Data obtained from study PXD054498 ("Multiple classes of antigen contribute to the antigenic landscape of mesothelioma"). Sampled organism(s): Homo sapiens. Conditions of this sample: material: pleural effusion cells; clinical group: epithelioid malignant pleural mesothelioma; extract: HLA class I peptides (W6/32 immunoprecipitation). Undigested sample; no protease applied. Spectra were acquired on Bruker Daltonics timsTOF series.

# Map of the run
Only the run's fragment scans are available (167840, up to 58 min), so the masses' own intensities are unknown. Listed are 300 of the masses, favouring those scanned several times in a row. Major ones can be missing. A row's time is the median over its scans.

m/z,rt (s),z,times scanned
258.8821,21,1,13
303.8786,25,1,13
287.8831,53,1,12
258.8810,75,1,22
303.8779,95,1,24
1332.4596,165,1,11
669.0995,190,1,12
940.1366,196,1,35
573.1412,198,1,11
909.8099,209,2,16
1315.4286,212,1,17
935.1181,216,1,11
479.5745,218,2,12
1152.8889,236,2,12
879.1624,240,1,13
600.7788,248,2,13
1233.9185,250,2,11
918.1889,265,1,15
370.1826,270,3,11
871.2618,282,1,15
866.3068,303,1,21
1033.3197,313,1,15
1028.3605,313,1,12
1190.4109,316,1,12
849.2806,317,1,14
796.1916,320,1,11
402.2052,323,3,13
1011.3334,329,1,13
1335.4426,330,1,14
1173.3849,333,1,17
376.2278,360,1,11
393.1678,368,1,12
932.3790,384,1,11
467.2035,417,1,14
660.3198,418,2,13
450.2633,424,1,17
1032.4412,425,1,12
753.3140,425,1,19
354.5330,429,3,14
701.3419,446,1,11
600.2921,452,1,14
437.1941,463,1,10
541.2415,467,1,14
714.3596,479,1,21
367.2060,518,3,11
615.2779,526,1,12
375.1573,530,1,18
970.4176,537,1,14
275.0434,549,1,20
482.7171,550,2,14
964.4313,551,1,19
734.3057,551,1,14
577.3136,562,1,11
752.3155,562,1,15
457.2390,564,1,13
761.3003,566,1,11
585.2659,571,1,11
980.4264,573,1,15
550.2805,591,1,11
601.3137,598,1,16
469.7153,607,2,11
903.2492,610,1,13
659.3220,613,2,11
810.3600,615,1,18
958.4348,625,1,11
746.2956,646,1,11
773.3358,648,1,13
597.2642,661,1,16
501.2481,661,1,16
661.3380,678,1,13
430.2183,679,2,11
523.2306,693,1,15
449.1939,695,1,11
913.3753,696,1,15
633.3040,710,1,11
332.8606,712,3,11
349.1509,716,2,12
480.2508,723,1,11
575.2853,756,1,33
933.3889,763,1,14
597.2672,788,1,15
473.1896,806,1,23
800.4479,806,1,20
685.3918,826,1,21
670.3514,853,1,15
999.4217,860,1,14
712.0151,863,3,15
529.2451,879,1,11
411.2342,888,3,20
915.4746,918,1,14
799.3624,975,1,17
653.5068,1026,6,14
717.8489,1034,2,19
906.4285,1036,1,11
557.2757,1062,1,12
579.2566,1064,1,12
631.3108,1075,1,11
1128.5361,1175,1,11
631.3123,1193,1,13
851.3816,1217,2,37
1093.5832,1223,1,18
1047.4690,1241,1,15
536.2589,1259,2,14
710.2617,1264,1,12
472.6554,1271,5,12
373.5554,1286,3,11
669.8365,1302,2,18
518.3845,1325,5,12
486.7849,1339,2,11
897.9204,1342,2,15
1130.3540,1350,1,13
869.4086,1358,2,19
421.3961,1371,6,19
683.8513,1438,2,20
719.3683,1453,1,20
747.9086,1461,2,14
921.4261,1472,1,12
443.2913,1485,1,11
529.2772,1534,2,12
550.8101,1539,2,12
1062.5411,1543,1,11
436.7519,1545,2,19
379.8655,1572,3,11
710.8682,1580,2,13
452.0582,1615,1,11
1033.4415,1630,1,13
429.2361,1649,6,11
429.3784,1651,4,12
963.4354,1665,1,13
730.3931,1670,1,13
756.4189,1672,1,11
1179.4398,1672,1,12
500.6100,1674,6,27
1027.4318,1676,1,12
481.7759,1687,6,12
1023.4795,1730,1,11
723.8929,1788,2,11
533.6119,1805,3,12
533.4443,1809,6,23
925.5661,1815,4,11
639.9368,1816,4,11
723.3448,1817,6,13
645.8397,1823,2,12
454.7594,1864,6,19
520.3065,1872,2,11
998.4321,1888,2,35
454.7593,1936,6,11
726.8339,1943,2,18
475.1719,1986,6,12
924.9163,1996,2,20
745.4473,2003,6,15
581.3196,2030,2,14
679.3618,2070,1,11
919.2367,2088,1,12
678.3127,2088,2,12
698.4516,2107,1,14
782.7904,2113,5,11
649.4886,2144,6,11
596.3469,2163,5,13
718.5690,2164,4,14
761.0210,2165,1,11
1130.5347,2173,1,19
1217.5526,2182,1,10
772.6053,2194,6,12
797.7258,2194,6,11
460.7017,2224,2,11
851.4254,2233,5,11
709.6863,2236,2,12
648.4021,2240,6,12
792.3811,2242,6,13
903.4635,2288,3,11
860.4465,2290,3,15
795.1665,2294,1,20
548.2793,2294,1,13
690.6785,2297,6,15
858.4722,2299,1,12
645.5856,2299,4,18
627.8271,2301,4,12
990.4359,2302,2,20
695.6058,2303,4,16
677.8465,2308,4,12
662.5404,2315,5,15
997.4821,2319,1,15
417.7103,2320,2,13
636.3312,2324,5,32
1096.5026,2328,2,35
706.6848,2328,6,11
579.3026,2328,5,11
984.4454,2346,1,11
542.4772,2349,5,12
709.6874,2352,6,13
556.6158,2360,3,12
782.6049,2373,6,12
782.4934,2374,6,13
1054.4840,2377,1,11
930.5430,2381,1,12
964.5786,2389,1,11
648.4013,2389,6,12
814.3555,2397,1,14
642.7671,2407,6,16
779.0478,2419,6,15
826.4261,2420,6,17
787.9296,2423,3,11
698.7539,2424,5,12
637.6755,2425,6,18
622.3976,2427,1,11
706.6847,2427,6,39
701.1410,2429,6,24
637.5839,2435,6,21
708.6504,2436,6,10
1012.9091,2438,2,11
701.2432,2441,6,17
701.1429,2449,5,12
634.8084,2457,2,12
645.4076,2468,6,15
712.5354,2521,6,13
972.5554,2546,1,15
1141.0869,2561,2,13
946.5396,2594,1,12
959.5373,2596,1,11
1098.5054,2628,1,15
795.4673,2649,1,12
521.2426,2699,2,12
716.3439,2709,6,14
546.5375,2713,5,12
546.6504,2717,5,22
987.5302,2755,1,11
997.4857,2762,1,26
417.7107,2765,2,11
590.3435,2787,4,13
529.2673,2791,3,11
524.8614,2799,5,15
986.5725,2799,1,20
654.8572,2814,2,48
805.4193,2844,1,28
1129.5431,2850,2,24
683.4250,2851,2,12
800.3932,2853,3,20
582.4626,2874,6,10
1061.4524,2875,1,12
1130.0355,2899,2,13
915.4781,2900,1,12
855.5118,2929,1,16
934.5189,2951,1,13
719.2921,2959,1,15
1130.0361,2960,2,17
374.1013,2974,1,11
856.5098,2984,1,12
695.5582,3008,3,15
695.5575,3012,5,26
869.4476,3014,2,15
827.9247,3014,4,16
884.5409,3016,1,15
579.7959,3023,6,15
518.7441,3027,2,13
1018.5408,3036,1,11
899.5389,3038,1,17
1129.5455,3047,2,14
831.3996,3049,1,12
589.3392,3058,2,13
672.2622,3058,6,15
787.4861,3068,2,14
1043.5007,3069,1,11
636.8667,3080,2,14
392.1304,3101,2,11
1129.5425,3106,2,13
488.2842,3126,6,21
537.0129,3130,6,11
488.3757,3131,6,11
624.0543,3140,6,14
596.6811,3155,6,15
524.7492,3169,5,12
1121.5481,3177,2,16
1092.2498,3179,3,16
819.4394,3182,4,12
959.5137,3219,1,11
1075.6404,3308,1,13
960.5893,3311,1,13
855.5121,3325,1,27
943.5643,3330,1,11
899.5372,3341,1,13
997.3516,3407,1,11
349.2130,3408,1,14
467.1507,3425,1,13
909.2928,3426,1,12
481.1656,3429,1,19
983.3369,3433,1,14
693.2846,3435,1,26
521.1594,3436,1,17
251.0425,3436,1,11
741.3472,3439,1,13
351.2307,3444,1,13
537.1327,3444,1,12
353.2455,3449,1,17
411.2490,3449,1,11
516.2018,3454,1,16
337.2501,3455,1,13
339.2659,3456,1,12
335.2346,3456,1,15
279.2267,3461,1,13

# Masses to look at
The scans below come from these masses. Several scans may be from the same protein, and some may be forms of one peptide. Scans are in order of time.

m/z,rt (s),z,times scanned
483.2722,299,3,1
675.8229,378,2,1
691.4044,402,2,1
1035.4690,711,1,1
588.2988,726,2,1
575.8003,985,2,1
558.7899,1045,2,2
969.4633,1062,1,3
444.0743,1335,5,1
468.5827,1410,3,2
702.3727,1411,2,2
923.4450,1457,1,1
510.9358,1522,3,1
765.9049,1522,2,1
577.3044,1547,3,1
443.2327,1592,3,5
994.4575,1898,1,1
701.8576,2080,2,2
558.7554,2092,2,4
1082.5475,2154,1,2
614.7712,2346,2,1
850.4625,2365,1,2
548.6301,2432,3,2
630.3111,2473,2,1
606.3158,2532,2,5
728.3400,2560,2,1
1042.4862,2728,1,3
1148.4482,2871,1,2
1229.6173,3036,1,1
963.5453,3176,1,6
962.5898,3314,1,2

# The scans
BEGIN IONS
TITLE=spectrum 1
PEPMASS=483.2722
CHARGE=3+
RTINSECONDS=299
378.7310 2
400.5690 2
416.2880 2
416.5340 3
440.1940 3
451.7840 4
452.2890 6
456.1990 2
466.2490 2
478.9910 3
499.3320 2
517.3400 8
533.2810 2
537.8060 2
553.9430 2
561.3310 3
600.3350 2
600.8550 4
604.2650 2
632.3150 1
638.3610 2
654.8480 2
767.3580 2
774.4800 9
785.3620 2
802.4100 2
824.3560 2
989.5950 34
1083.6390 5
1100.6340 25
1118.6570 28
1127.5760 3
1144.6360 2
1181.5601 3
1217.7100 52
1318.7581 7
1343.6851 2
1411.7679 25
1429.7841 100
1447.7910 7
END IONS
Identified fragments: [(416.2880, "y3"), (517.3400, "y4"), (774.4800, "y6"), (451.7840, "y7++"), (989.5950, "y8"), (1118.6570, "y9"), (1217.7100, "y10"), (1318.7581, "y11"), (466.2490, "b8++"), (499.3320, "y4-H2O"), (378.7310, "y6-H2O++"), (1100.6340, "y9-H2O"), (600.3350, "y10-H2O++"), (600.8550, "y10-NH3++"), (785.3620, "b7-H2O"), (1127.5760, "b10-H2O"), (1447.7910, "p")]
Candidates, best first:
1. ETVESKEKTLKR	99%
From: PHD finger protein 3 (PHF3, Q92576)

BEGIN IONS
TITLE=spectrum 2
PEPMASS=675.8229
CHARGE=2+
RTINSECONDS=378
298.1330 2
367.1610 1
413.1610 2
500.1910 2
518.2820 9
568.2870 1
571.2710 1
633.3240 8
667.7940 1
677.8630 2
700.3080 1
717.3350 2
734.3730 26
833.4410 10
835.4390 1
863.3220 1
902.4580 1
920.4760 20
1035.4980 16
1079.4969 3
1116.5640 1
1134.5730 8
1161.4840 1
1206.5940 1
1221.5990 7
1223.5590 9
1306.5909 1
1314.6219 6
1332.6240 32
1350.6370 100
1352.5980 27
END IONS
Identified fragments: [(633.3240, "y5"), (734.3730, "y6"), (833.4410, "y7"), (920.4760, "y8"), (1035.4980, "y9"), (1134.5730, "y10"), (1221.5990, "y11"), (902.4580, "y8-H2O"), (1116.5640, "y10-H2O"), (413.1610, "b4-H2O"), (500.1910, "b5-H2O"), (700.3080, "b7-H2O"), (1350.6370, "p")]
Candidates, best first:
1. ESVDSVTDSQKR	99%
From: Cyclic AMP-responsive element-binding protein 1 (CREB1, P16220)

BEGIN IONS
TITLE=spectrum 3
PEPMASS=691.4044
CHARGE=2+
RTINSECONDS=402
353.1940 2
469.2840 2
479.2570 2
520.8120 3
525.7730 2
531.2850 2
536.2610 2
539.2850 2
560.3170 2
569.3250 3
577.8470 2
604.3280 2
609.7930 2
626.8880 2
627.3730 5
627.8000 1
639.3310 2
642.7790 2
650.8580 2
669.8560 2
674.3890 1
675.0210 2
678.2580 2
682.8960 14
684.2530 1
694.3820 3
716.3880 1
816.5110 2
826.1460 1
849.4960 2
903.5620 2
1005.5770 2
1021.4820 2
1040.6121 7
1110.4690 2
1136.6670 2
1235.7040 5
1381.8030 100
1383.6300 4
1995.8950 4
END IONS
Identified fragments: [(816.5110, "y7"), (903.5620, "y8"), (1040.6121, "y9"), (520.8120, "y9++"), (626.8880, "y11++"), (479.2570, "b4"), (694.3820, "b6"), (1235.7040, "b11"), (1005.5770, "b9-NH3"), (560.3170, "b10-NH3++"), (682.8960, "p-NH3++"), (1381.8030, "p"), (353.1940, "HSK internal")]
Candidates, best first:
1. EVIHSKTKVNVK	99%
From: PHD finger protein 3 (PHF3, Q92576)

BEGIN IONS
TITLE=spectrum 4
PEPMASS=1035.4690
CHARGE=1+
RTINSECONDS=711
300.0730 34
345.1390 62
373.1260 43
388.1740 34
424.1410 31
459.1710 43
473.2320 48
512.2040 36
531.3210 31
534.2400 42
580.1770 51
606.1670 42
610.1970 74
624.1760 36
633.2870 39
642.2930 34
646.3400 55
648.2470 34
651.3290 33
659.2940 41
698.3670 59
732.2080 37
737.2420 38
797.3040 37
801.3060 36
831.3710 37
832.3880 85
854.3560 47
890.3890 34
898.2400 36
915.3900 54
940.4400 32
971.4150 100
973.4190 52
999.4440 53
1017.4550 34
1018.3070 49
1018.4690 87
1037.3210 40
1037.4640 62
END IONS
Identified fragments: [(345.1390, "b3"), (473.2320, "b4"), (659.2940, "b6"), (831.3710, "b8"), (642.2930, "b6-NH3"), (1017.4550, "p-H2O"), (1018.4690, "p-NH3")]
Candidates, best first:
1. DTQKEGTAW	98%
From: Peroxisome proliferator-activated receptor gamma coactivator 1-beta (PPARGC1B, Q86YN6)

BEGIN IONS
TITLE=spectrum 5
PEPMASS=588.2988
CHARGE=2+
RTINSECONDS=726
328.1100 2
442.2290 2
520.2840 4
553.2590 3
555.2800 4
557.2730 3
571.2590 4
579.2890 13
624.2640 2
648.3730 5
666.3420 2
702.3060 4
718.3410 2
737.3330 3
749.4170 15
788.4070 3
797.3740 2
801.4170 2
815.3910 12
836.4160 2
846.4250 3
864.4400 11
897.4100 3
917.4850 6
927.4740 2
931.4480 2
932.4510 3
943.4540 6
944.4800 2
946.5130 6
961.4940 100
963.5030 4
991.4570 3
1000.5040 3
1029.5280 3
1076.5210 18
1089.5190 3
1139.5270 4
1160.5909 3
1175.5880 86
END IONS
Identified fragments: [(520.2840, "y4"), (648.3730, "y5"), (749.4170, "y6"), (864.4400, "y7"), (961.4940, "y8"), (1076.5210, "y9"), (846.4250, "y7-H2O"), (944.4800, "y8-NH3"), (579.2890, "p-H2O++"), (1175.5880, "p"), (328.1100, "DPD internal"), (442.2290, "PDTK internal"), (702.3060, "PDTKEM internal")]
Candidates, best first:
1. VDPDTKEMLK	99%
From: Small ribosomal subunit protein eS17 (RPS17, P08708)

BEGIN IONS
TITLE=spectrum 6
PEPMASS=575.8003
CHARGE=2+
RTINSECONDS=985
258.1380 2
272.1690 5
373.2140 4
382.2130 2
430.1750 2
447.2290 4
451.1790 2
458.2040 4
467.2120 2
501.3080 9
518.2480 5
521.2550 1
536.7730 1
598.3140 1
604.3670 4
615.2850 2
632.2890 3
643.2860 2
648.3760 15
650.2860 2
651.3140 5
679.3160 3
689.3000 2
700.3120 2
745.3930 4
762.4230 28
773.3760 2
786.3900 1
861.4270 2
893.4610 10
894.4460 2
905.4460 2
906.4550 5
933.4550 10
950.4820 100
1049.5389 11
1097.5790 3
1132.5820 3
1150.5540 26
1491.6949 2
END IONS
Identified fragments: [(272.1690, "y2"), (373.2140, "y3"), (501.3080, "y4"), (648.3760, "y5"), (762.4230, "y6"), (893.4610, "y7"), (447.2290, "y7++"), (950.4820, "y8"), (1049.5389, "y9"), (258.1380, "b3"), (650.2860, "b6"), (745.3930, "y6-NH3"), (933.4550, "y8-NH3"), (632.2890, "b6-H2O"), (861.4270, "b8-H2O"), (521.2550, "MNFK internal")]
Candidates, best first:
1. TVGMNFKTPR	99%
From: Small ribosomal subunit protein eS17 (RPS17, P08708)

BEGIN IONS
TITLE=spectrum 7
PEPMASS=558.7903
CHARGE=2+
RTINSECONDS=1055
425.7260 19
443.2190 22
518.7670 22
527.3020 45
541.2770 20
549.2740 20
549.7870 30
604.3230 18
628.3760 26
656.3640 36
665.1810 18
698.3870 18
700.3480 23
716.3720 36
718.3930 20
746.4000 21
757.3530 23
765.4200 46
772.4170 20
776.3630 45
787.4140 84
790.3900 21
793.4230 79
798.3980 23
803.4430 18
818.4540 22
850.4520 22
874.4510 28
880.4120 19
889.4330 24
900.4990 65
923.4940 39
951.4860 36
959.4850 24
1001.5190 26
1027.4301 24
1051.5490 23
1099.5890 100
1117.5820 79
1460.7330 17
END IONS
Identified fragments: [(716.3720, "y6"), (787.4140, "y7"), (900.4990, "y8"), (1001.5190, "y9"), (656.3640, "b6"), (793.4230, "b7"), (850.4520, "b8"), (425.7260, "b8++"), (951.4860, "b9"), (628.3760, "a6"), (765.4200, "a7"), (923.4940, "a9"), (549.7870, "p-H2O++")]
Candidates, best first:
1. DTIARVHGTF	99%
From: Ribonuclease P/MRP protein subunit POP5 (POP5, Q969H6)

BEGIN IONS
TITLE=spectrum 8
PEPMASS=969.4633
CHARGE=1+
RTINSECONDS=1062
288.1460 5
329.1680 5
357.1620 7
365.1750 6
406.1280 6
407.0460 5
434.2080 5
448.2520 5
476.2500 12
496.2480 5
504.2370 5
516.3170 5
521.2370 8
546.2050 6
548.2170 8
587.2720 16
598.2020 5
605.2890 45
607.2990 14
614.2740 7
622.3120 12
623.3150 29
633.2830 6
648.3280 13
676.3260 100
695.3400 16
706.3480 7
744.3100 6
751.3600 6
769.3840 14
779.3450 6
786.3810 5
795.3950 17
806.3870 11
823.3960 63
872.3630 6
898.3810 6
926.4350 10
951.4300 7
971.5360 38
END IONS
Identified fragments: [(365.1750, "y3"), (622.3120, "y5"), (769.3840, "y6"), (476.2500, "b4"), (605.2890, "b5"), (676.3260, "b6"), (823.3960, "b7"), (751.3600, "y6-H2O"), (587.2720, "b5-H2O"), (448.2520, "a4"), (648.3280, "a6"), (795.3950, "a7")]
Candidates, best first:
1. AEFKEAFQ	95%
From: Myosin light polypeptide 6 (MYL6, P60660)

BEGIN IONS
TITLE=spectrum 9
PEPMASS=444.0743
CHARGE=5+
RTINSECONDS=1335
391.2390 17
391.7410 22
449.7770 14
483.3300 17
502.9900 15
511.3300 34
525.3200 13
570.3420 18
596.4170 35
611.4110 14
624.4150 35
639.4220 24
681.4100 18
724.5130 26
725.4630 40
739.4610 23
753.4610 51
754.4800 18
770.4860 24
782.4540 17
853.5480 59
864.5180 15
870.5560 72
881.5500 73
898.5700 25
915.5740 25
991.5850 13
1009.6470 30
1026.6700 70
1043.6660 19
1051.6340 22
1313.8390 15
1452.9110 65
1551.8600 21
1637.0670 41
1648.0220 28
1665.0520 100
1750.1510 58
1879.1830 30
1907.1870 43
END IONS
Identified fragments: [(991.5850, "y8"), (570.3420, "b5"), (449.7770, "b8++"), (1452.9110, "b13"), (1665.0520, "b15"), (1907.1870, "b17"), (681.4100, "b6-NH3"), (782.4540, "b7-NH3"), (391.2390, "b7-H2O++"), (1648.0220, "b15-NH3"), (1637.0670, "a15"), (1879.1830, "a17"), (739.4610, "p+++")]
Candidates, best first:
1. GRVRTKTVKKAARVIIEKY	90%
From: Small ribosomal subunit protein eS17 (RPS17, P08708)

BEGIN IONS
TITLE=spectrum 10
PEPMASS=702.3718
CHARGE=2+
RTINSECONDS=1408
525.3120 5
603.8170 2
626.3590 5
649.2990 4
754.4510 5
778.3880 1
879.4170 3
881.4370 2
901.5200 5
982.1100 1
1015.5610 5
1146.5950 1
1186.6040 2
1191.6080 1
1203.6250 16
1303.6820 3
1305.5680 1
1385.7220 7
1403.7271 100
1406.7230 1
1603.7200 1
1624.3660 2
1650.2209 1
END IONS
Compared with scan 6, this peptide measures about 253.14 Da heavier. Moved by the same mass: scan 6's y2 to 525.3120 (y5 here), y3 to 626.3590 (y6 here), y4 to 754.4510 (y7 here), y5 to 901.5200 (y8 here), y6 to 1015.5610 (y9 here).
Identified fragments: [(525.3120, "y5"), (626.3590, "y6"), (754.4510, "y7"), (901.5200, "y8"), (1015.5610, "y9"), (1146.5950, "y10"), (1203.6250, "y11"), (778.3880, "b7"), (1186.6040, "y11-NH3"), (1403.7271, "p")]
Candidates, best first:
1. TVGMNFKTPRGPV	99%
From: Small ribosomal subunit protein eS17 (RPS17, P08708)

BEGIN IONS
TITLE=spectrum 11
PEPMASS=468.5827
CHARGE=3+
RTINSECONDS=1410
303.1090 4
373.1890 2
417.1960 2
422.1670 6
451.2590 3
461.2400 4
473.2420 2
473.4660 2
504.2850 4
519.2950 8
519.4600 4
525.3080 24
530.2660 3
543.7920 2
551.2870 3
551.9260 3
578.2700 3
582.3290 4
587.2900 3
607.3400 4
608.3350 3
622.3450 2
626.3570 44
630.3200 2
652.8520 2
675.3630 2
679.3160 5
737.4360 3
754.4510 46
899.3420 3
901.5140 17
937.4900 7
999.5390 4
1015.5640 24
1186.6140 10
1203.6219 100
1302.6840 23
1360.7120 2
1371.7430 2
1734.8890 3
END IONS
The same neutral mass as scan 10, in a different charge state and at about the same time. The peaks in common include that scan's y5, y6, y7, y8, y9 and y11.
Identified fragments: [(525.3080, "y5"), (626.3570, "y6"), (754.4510, "y7"), (901.5140, "y8"), (451.2590, "y8++"), (1015.5640, "y9"), (1203.6219, "y11"), (1302.6840, "y12"), (608.3350, "y6-H2O"), (737.4360, "y7-NH3"), (303.1090, "GMN internal")]
Candidates, best first:
1. TVGMNFKTPRGPV	99%
From: Small ribosomal subunit protein eS17 (RPS17, P08708)

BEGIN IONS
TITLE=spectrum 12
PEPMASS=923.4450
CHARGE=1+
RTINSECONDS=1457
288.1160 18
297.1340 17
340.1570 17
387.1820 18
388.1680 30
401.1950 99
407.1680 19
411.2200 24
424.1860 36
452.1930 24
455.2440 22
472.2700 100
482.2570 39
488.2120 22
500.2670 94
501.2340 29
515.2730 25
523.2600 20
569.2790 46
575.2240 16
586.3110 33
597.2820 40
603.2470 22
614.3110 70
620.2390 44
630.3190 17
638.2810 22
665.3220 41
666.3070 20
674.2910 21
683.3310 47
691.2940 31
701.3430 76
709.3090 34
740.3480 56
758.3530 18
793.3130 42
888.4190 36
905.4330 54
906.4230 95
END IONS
Identified fragments: [(424.1860, "y4"), (523.2600, "y5"), (638.2810, "y6"), (709.3090, "y7"), (401.1950, "b4"), (500.2670, "b5"), (614.3110, "b6"), (701.3430, "b7"), (758.3530, "b8"), (407.1680, "y4-NH3"), (691.2940, "y7-H2O"), (793.3130, "y8-NH3"), (482.2570, "b5-H2O"), (597.2820, "b6-NH3"), (683.3310, "b7-H2O"), (740.3480, "b8-H2O"), (472.2700, "a5"), (586.3110, "a6"), (905.4330, "p-H2O"), (906.4230, "p-NH3"), (288.1160, "TAD internal"), (387.1820, "TADV internal")]
Candidates, best first:
1. LTADVNSGF	99%
From: Kinesin-like protein KIF18A (KIF18A, Q8NI77)

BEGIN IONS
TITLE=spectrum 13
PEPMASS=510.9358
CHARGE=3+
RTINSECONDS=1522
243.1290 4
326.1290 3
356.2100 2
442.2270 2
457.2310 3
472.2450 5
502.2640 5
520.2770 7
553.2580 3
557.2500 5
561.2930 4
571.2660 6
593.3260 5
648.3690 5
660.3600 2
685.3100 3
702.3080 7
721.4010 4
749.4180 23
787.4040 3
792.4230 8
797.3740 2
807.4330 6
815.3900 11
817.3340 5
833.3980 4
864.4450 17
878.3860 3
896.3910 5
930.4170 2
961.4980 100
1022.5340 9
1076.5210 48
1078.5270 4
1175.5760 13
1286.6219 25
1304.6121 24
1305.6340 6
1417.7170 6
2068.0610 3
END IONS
Against scan 5, this peptide measures about 355.20 Da heavier. The peaks in common include that scan's y4, y5, y6, y7, y8 and y9.
Identified fragments: [(520.2770, "y4"), (648.3690, "y5"), (749.4180, "y6"), (864.4450, "y7"), (961.4980, "y8"), (1076.5210, "y9"), (1175.5760, "y10"), (1417.7170, "y12"), (356.2100, "b3"), (502.2640, "y4-H2O"), (472.2450, "y8-H2O++"), (1286.6219, "y11-H2O"), (243.1290, "IE internal"), (442.2270, "PDTK internal"), (457.2310, "IEVD internal"), (571.2660, "PDTKE internal"), (702.3080, "PDTKEM internal")]
Candidates, best first:
1. IIEVDPDTKEMLK	99%
From: Small ribosomal subunit protein eS17 (RPS17, P08708)

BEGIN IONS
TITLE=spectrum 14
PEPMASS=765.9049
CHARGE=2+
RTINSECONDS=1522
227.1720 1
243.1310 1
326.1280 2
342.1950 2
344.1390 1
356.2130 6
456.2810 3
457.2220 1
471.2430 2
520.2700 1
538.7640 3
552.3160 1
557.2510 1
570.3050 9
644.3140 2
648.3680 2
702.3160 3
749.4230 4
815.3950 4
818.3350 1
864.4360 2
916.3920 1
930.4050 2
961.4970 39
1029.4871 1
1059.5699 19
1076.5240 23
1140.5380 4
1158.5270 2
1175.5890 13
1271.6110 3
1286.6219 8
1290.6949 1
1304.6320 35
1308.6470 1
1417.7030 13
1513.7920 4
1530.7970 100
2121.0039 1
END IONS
Same neutral mass as scan 13, in a different charge state and at about the same time. The peaks in common include scan 13's y4, y5, y6, y7, y8, y9, y10 and y12.
Identified fragments: [(520.2700, "y4"), (648.3680, "y5"), (749.4230, "y6"), (864.4360, "y7"), (961.4970, "y8"), (1076.5240, "y9"), (538.7640, "y9++"), (1175.5890, "y10"), (1304.6320, "y11"), (1417.7030, "y12"), (227.1720, "b2"), (356.2130, "b3"), (570.3050, "b5"), (1140.5380, "b10"), (1271.6110, "b11"), (1286.6219, "y11-H2O"), (644.3140, "y11-NH3++"), (1530.7970, "p"), (243.1310, "IE internal"), (326.1280, "EVD-H2O internal"), (342.1950, "IEV internal"), (344.1390, "EVD internal"), (457.2220, "IEVD internal")]
Candidates, best first:
1. IIEVDPDTKEMLK	99%
From: Small ribosomal subunit protein eS17 (RPS17, P08708)

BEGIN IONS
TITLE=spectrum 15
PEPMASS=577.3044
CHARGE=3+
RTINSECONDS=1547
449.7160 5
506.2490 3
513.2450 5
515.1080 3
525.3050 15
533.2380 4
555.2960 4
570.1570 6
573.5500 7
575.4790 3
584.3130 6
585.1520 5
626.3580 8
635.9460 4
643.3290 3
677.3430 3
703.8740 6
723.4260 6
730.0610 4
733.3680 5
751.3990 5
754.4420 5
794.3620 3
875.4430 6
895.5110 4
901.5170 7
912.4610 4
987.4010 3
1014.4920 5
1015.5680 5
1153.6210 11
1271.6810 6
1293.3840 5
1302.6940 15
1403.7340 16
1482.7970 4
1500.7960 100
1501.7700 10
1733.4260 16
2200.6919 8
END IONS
Relative to scan 10, the neutral mass is about 326.16 Da heavier. Shared peaks include scan 10's y5, y6, y7, y8 and y9.
Identified fragments: [(525.3050, "y5"), (626.3580, "y6"), (754.4420, "y7"), (901.5170, "y8"), (1015.5680, "y9"), (1403.7340, "y13"), (1500.7960, "y14"), (584.3130, "b6"), (1482.7970, "y14-H2O"), (643.3290, "b12-NH3++")]
Candidates, best first:
1. TQPTVGMNFKTPRGPV	99%
From: Small ribosomal subunit protein eS17 (RPS17, P08708)

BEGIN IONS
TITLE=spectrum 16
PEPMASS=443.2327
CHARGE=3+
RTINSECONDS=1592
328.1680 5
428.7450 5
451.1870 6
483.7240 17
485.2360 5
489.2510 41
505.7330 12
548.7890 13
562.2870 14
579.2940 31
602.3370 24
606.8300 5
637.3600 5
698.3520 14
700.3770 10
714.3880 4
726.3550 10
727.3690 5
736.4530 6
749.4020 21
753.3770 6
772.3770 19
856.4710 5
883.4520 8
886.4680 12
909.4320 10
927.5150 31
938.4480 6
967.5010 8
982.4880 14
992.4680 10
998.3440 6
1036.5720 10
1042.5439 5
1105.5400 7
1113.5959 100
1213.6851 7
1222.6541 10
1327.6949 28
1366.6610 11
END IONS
Identified fragments: [(489.2510, "y3"), (602.3370, "y4"), (749.4020, "y5"), (886.4680, "y6"), (1042.5439, "y7"), (1113.5959, "y8"), (606.8300, "y9++"), (579.2940, "b5"), (726.3550, "b6"), (967.5010, "b8"), (548.7890, "y8-NH3++"), (1327.6949, "p"), (727.3690, "b6 isotope")]
Candidates, best first:
1. DVARHFIQRW	99%
From: Phospholipase D1 (PLD1, Q13393)

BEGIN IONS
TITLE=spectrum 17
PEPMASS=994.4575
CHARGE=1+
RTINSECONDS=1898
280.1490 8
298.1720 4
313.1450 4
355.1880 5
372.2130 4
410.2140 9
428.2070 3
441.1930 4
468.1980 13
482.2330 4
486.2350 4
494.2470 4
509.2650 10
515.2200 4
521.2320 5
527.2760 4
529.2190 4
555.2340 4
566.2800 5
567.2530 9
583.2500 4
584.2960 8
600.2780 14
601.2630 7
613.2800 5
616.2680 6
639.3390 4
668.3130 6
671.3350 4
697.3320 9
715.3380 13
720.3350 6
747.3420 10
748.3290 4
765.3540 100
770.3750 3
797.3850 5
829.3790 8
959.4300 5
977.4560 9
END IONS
Identified fragments: [(567.2530, "y5"), (765.3540, "y7"), (428.2070, "b4"), (527.2760, "b5"), (584.2960, "b6"), (715.3380, "b7"), (829.3790, "b8"), (747.3420, "y7-H2O"), (748.3290, "y7-NH3"), (509.2650, "b5-H2O"), (566.2800, "b6-H2O"), (697.3320, "b7-H2O"), (298.1720, "PTV internal"), (355.1880, "PTVG internal"), (486.2350, "PTVGM internal"), (600.2780, "PTVGMN internal")]
Candidates, best first:
1. TQPTVGMNF	99%
From: Small ribosomal subunit protein eS17 (RPS17, P08708)

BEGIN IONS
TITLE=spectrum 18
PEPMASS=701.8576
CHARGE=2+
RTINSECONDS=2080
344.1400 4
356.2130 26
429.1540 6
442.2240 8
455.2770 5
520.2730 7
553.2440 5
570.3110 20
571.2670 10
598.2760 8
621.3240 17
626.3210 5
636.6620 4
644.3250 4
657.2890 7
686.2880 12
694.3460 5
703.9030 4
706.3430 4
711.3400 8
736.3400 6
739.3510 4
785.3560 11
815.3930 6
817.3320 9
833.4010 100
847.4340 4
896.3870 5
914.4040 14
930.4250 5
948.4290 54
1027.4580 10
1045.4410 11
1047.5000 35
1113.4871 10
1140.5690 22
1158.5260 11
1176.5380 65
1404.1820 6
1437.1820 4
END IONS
Compared with scan 13, the neutral mass is about 128.08 Da lighter. The peaks in common include that scan's b3. Shifted by that mass: scan 13's y5 to 520.2730 (y4 here), y6 to 621.3240 (y5 here), y8 to 833.4010 (y7 here), y9 to 948.4290 (y8 here), y10 to 1047.5000 (y9 here).
Identified fragments: [(520.2730, "y4"), (621.3240, "y5"), (736.3400, "y6"), (833.4010, "y7"), (948.4290, "y8"), (1047.5000, "y9"), (1176.5380, "y10"), (356.2130, "b3"), (455.2770, "b4"), (570.3110, "b5"), (1140.5690, "b10"), (815.3930, "y7-H2O"), (930.4250, "y8-H2O"), (1158.5260, "y10-H2O"), (344.1400, "EVD internal"), (429.1540, "DPDT internal"), (442.2240, "PDTK internal"), (571.2670, "PDTKE internal")]
Candidates, best first:
1. IIEVDPDTKEML	99%
From: Small ribosomal subunit protein eS17 (RPS17, P08708)

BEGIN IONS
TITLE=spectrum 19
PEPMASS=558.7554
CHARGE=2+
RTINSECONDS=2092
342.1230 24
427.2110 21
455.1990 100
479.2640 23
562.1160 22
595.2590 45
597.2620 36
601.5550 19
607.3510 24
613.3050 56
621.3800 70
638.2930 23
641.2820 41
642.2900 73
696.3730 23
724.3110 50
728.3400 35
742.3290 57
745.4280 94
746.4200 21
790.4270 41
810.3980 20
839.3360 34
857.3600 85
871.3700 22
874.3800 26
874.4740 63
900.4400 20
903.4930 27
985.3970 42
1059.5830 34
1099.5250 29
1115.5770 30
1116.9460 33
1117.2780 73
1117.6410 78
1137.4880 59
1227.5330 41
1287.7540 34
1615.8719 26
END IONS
Identified fragments: [(342.1230, "b3"), (455.1990, "b4"), (641.2820, "b5"), (742.3290, "b6"), (857.3600, "b7"), (985.3970, "b8"), (724.3110, "b6-H2O"), (839.3360, "b7-H2O"), (427.2110, "a4")]
Candidates, best first:
1. THCLWTDQL	99%
From: Metalloproteinase inhibitor 1 (TIMP1, P01033)

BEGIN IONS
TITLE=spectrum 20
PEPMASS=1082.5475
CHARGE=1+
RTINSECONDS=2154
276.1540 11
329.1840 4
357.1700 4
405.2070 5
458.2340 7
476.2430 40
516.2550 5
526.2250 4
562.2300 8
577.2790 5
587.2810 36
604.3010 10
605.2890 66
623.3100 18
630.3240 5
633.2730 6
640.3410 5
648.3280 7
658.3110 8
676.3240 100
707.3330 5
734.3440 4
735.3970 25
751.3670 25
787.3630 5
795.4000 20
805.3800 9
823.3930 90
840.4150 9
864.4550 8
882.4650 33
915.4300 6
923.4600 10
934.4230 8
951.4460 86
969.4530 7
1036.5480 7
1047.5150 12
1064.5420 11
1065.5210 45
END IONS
Compared with scan 8, this peptide measures about 113.08 Da heavier. Shared peaks include that scan's b4, b5, b6 and b7. Moved by the same mass: that scan's y5 to 735.3970 (y6 here), y6 to 882.4650 (y7 here).
Identified fragments: [(735.3970, "y6"), (882.4650, "y7"), (476.2430, "b4"), (605.2890, "b5"), (676.3240, "b6"), (823.3930, "b7"), (951.4460, "b8"), (864.4550, "y7-H2O"), (458.2340, "b4-H2O"), (587.2810, "b5-H2O"), (658.3110, "b6-H2O"), (805.3800, "b7-H2O"), (934.4230, "b8-NH3"), (648.3280, "a6"), (795.4000, "a7"), (923.4600, "a8"), (1064.5420, "p-H2O"), (1065.5210, "p-NH3"), (329.1840, "KEA internal"), (405.2070, "EFK internal")]
Candidates, best first:
1. AEFKEAFQL	99%
From: Myosin light polypeptide 6 (MYL6, P60660)

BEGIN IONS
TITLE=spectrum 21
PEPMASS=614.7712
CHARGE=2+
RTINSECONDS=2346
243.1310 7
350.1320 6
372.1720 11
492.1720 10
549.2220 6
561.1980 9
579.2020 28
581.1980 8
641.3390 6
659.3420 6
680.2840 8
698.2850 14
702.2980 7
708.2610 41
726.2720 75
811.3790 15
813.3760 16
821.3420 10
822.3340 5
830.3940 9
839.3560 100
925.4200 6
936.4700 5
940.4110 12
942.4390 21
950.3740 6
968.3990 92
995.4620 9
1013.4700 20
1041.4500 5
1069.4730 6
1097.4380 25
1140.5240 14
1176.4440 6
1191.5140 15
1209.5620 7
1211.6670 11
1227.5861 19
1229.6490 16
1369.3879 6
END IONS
Identified fragments: [(492.1720, "b4"), (579.2020, "b5"), (726.2720, "b6"), (839.3560, "b7"), (968.3990, "b8"), (1097.4380, "b9"), (549.2220, "b9++"), (243.1310, "y2-H2O"), (372.1720, "y3-H2O"), (561.1980, "b5-H2O"), (708.2610, "b6-H2O"), (821.3420, "b7-H2O"), (822.3340, "b7-NH3"), (698.2850, "a6"), (940.4110, "a8")]
Candidates, best first:
1. HHCNSFLEEL	99%
From: Nck-associated protein 1-like (NCKAP1L, P55160)

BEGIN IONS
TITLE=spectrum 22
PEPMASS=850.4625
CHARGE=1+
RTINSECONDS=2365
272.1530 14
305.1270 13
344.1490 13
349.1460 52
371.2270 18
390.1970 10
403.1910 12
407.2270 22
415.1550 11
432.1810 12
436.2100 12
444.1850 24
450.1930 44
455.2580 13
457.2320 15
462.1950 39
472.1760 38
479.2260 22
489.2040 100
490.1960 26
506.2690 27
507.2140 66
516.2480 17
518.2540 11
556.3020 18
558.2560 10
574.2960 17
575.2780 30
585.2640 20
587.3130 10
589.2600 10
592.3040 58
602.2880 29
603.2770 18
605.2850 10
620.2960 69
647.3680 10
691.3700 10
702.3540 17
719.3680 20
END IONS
Identified fragments: [(349.1460, "b3"), (450.1930, "b4"), (507.2140, "b5"), (620.2960, "b6"), (719.3680, "b7"), (647.3680, "y6-H2O"), (432.1810, "b4-H2O"), (489.2040, "b5-H2O"), (602.2880, "b6-H2O"), (479.2260, "a5"), (592.3040, "a6"), (691.3700, "a7"), (272.1530, "TGI internal"), (371.2270, "TGIV internal")]
Candidates, best first:
1. NAYTGIVL	95%
From: Ribonuclease P/MRP protein subunit POP5 (POP5, Q969H6)

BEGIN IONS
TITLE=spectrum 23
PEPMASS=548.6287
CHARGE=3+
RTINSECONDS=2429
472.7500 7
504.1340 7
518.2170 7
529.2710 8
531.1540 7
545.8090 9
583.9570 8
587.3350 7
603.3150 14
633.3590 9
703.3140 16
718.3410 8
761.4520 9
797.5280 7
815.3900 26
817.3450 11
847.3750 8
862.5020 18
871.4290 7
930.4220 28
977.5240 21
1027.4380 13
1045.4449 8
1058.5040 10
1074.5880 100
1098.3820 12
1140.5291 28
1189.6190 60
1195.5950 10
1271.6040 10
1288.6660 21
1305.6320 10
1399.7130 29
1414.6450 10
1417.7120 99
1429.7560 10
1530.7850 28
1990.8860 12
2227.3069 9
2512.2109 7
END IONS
Relative to scan 14, the neutral mass is about 113.07 Da heavier. Shared peaks include scan 14's b11. Shifted by that mass: scan 14's y5 to 761.4520 (y6 here), y6 to 862.5020 (y7 here), y7 to 977.5240 (y8 here), y8 to 1074.5880 (y9 here), y9 to 1189.6190 (y10 here).
Identified fragments: [(633.3590, "y5"), (761.4520, "y6"), (862.5020, "y7"), (977.5240, "y8"), (1074.5880, "y9"), (1189.6190, "y10"), (1288.6660, "y11"), (1417.7120, "y12"), (1530.7850, "y13"), (1271.6040, "b11"), (529.2710, "y9-NH3++"), (1399.7130, "y12-H2O")]
Candidates, best first:
1. IIEVDPDTKEMLKL	99%
From: Small ribosomal subunit protein eS17 (RPS17, P08708)

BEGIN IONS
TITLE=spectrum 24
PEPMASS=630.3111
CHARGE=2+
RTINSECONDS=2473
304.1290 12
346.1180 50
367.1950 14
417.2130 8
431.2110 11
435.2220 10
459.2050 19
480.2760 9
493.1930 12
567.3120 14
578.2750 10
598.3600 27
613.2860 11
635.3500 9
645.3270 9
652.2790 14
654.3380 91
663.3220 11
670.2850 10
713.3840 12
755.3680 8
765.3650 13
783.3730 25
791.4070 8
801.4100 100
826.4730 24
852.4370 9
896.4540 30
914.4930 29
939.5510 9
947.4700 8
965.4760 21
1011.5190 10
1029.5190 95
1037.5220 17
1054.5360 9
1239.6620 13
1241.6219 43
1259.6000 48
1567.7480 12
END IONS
Identified fragments: [(367.1950, "y3"), (480.2760, "y4"), (567.3120, "y5"), (654.3380, "y6"), (801.4100, "y7"), (914.4930, "y8"), (1029.5190, "y9"), (346.1180, "b3"), (459.2050, "b4"), (1011.5190, "y9-H2O"), (431.2110, "a4"), (1259.6000, "p"), (435.2220, "LFSS internal")]
Candidates, best first:
1. TEDLFSSLKGY	99%
From: Nck-associated protein 1-like (NCKAP1L, P55160)
Probable second peptide in the scan: EAFHQGLISAW (2+, m/z 629.81): b6 670.2850, b7 783.3730, b8 896.4540, b10 1054.5360

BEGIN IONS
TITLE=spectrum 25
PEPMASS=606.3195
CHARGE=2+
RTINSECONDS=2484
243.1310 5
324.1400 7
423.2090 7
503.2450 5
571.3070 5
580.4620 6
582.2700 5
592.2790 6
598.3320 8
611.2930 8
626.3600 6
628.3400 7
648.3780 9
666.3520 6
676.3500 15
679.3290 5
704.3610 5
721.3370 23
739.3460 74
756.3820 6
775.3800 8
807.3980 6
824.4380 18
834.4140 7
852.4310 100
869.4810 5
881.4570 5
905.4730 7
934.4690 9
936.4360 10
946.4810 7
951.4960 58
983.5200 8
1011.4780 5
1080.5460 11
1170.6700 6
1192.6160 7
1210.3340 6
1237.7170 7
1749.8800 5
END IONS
Identified fragments: [(324.1400, "b2"), (423.2090, "b3"), (611.2930, "b5"), (739.3460, "b6"), (852.4310, "b7"), (951.4960, "b8"), (1080.5460, "b9"), (243.1310, "y2-H2O"), (721.3370, "b6-H2O"), (834.4140, "b7-H2O"), (934.4690, "b8-NH3"), (824.4380, "a7")]
Candidates, best first:
1. WHVTSQIVEL	99%
From: Nck-associated protein 1-like (NCKAP1L, P55160)

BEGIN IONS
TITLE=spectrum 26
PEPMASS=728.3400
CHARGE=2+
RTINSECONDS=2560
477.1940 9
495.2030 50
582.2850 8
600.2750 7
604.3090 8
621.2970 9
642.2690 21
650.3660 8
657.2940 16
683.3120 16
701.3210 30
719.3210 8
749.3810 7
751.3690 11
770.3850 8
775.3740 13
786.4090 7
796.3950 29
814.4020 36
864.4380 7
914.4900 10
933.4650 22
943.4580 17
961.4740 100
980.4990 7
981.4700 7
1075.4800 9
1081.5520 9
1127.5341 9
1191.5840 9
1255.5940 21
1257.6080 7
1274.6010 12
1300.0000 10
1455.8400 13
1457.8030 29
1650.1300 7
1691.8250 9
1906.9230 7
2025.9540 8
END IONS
Identified fragments: [(495.2030, "y4"), (642.2690, "y5"), (600.2750, "b5"), (701.3210, "b6"), (814.4020, "b7"), (961.4740, "b8"), (1274.6010, "b11"), (477.1940, "y4-H2O"), (683.3120, "b6-H2O"), (796.3950, "b7-H2O"), (943.4580, "b8-H2O"), (1127.5341, "b10-H2O"), (786.4090, "a7"), (933.4650, "a8"), (719.3210, "p-H2O++")]
Candidates, best first:
1. SVFEHTIFPSEY	90%
From: Nck-associated protein 1-like (NCKAP1L, P55160)

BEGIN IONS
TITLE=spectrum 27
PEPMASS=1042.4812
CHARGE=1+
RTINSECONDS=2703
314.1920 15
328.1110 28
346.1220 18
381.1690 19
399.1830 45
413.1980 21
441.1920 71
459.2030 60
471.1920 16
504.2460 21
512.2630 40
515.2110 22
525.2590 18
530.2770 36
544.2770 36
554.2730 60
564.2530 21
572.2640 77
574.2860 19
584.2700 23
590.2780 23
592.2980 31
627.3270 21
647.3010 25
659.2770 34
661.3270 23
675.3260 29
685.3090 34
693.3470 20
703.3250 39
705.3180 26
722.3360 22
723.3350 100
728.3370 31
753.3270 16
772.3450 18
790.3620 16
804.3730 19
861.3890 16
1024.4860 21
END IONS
Identified fragments: [(471.1920, "y4"), (584.2700, "y5"), (346.1220, "b3"), (459.2030, "b4"), (703.3250, "b6"), (790.3620, "b7"), (441.1920, "b4-H2O"), (554.2730, "b5-H2O"), (685.3090, "b6-H2O"), (772.3450, "b7-H2O"), (675.3260, "a6")]
Candidates, best first:
1. EESIIMSSF	90%
From: Nck-associated protein 1-like (NCKAP1L, P55160)

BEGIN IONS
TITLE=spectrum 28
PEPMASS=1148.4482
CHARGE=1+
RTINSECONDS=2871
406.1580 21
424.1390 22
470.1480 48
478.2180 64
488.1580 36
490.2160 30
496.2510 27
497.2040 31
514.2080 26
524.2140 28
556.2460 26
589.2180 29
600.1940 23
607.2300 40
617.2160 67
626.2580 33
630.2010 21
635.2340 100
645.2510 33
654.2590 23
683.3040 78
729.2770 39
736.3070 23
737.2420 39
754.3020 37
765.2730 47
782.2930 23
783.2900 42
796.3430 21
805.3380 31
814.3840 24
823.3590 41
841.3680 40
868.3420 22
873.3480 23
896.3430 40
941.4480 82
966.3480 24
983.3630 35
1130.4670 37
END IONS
Identified fragments: [(488.1580, "b4"), (635.2340, "b5"), (782.2930, "b6"), (896.3430, "b7"), (983.3630, "b8"), (497.2040, "y4-NH3"), (873.3480, "y7-NH3"), (470.1480, "b4-H2O"), (617.2160, "b5-H2O"), (765.2730, "b6-NH3"), (966.3480, "b8-NH3"), (607.2300, "a5"), (754.3020, "a6"), (868.3420, "a7"), (524.2140, "NDFF internal")]
Candidates, best first:
1. EENDFFNSF	99%
From: PHD finger protein 3 (PHF3, Q92576)

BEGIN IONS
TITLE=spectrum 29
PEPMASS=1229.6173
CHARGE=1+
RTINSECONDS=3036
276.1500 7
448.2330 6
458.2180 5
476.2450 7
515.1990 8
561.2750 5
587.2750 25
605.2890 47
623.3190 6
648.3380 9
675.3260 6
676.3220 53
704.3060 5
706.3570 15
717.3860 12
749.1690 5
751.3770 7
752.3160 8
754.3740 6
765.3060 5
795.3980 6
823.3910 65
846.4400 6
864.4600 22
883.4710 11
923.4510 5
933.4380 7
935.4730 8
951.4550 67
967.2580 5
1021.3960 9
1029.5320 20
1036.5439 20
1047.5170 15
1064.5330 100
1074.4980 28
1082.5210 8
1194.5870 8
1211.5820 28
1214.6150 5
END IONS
Compared with scan 20, this peptide measures about 147.07 Da heavier. Shared peaks include that scan's b4, b5, b6, b7 and b8. Shifted by that mass: scan 20's y7 to 1029.5320 (y8 here).
Identified fragments: [(754.3740, "y6"), (1029.5320, "y8"), (476.2450, "b4"), (605.2890, "b5"), (676.3220, "b6"), (823.3910, "b7"), (951.4550, "b8"), (1064.5330, "b9"), (864.4600, "y7-H2O"), (587.2750, "b5-H2O"), (933.4380, "b8-H2O"), (1047.5170, "b9-NH3"), (648.3380, "a6"), (795.3980, "a7"), (923.4510, "a8"), (1036.5439, "a9"), (1211.5820, "p-H2O")]
Candidates, best first:
1. AEFKEAFQLF	99%
From: Myosin light polypeptide 6 (MYL6, P60660)

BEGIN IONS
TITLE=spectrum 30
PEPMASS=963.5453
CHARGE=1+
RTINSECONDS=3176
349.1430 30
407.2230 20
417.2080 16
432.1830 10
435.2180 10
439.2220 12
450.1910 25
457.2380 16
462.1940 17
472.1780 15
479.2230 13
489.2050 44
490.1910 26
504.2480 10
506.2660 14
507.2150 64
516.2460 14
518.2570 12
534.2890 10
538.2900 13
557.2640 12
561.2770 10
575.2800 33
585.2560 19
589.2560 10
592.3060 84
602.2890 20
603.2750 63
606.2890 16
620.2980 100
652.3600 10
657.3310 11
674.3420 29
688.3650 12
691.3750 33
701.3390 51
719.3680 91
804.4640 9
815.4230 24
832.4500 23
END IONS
Compared with scan 22, this peptide measures about 113.08 Da heavier. The peaks in common include that scan's b3, b4, b5, b6 and b7.
Identified fragments: [(349.1430, "b3"), (450.1910, "b4"), (507.2150, "b5"), (620.2980, "b6"), (719.3680, "b7"), (832.4500, "b8"), (432.1830, "b4-H2O"), (489.2050, "b5-H2O"), (490.1910, "b5-NH3"), (602.2890, "b6-H2O"), (603.2750, "b6-NH3"), (815.4230, "b8-NH3"), (479.2230, "a5"), (592.3060, "a6"), (691.3750, "a7"), (804.4640, "a8"), (435.2180, "YTGI internal")]
Candidates, best first:
1. NAYTGIVLL	99%
From: Ribonuclease P/MRP protein subunit POP5 (POP5, Q969H6)

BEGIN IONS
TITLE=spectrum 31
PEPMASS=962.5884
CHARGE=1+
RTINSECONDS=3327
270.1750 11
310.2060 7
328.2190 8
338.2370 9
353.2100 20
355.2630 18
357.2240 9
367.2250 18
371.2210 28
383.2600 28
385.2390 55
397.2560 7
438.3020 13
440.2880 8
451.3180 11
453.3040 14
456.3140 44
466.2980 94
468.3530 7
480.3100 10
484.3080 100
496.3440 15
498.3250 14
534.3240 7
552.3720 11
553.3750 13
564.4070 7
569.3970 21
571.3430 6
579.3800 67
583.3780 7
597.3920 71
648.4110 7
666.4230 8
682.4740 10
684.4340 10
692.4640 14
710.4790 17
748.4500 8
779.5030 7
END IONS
Identified fragments: [(748.4500, "y7"), (328.2190, "b3"), (385.2390, "b4"), (484.3080, "b5"), (597.3920, "b6"), (710.4790, "b7"), (367.2250, "b4-H2O"), (466.2980, "b5-H2O"), (579.3800, "b6-H2O"), (692.4640, "b7-H2O"), (779.5030, "b8-H2O"), (456.3140, "a5"), (569.3970, "a6"), (682.4740, "a7"), (270.1750, "IGV internal"), (383.2600, "IIGV internal")]
Candidates, best first:
1. TIIGVILSF	99%
From: Nck-associated protein 1-like (NCKAP1L, P55160) (or a close relative)

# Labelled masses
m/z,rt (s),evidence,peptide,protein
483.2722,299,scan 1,ETVESKEKTLKR,PHF3
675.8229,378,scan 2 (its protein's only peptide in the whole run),ESVDSVTDSQKR,CREB1 (rests on one peptide)
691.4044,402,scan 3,EVIHSKTKVNVK,PHF3
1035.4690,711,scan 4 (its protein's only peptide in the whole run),DTQKEGTAW,PPARGC1B (rests on one peptide)
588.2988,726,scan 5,VDPDTKEMLK,RPS17
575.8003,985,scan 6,TVGMNFKTPR,RPS17
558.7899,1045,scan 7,DTIARVHGTF,POP5
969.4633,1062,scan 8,AEFKEAFQ,MYL6
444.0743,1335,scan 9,GRVRTKTVKKAARVIIEKY,RPS17
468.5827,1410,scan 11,TVGMNFKTPRGPV,RPS17
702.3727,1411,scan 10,TVGMNFKTPRGPV,RPS17
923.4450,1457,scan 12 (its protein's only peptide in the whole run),LTADVNSGF,KIF18A (rests on one peptide)
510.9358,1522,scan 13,IIEVDPDTKEMLK,RPS17
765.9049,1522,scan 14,IIEVDPDTKEMLK,RPS17
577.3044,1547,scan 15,TQPTVGMNFKTPRGPV,RPS17
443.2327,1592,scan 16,DVARHFIQRW,PLD1
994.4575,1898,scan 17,TQPTVGMNF,RPS17
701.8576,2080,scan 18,IIEVDPDTKEML,RPS17
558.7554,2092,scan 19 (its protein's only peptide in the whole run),THCLWTDQL,TIMP1 (rests on one peptide)
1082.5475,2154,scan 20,AEFKEAFQL,MYL6
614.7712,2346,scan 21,HHCNSFLEEL,NCKAP1L
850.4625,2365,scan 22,NAYTGIVL,POP5
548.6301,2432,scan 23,IIEVDPDTKEMLKL,RPS17
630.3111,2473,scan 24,TEDLFSSLKGY,NCKAP1L
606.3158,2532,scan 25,WHVTSQIVEL,NCKAP1L
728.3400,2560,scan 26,SVFEHTIFPSEY,NCKAP1L
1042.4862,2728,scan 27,EESIIMSSF,NCKAP1L
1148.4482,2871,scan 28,EENDFFNSF,PHF3
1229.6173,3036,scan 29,AEFKEAFQLF,MYL6
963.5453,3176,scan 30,NAYTGIVLL,POP5
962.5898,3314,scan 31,TIIGVILSF,NCKAP1L (or a close relative)

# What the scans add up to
- Scans 1, 3 and 28: 3 peptides of PHD finger protein 3 (PHF3, Q92576). These scans cover residues 515-526, 1394-1402 and 1584-1595 of its 2039 residues.
- Scans 5, 6, 9, 10, 11, 13, 14, 15, 17, 18 and 23: 9 peptides of Small ribosomal subunit protein eS17 (RPS17, P08708). These scans cover residues 2-20, 95-108 and 120-135 of its 135 residues.
- Scans 7, 22 and 30: 3 peptides of Ribonuclease P/MRP protein subunit POP5 (POP5, Q969H6). These scans cover residues 35-44 and 59-67 of its 163 residues.
- Scans 8, 20 and 29: 3 peptides of Myosin light polypeptide 6 (MYL6, P60660). These scans cover residues 10-19 of its 151 residues.
- Scans 21, 24, 25, 26, 27 and 31: 6 peptides of Nck-associated protein 1-like (NCKAP1L, P55160). These scans cover residues 305-315, 454-462, 596-605, 697-708, 858-867 and 909-917 of its 1127 residues. 1 of the peptides could also come from a close relative.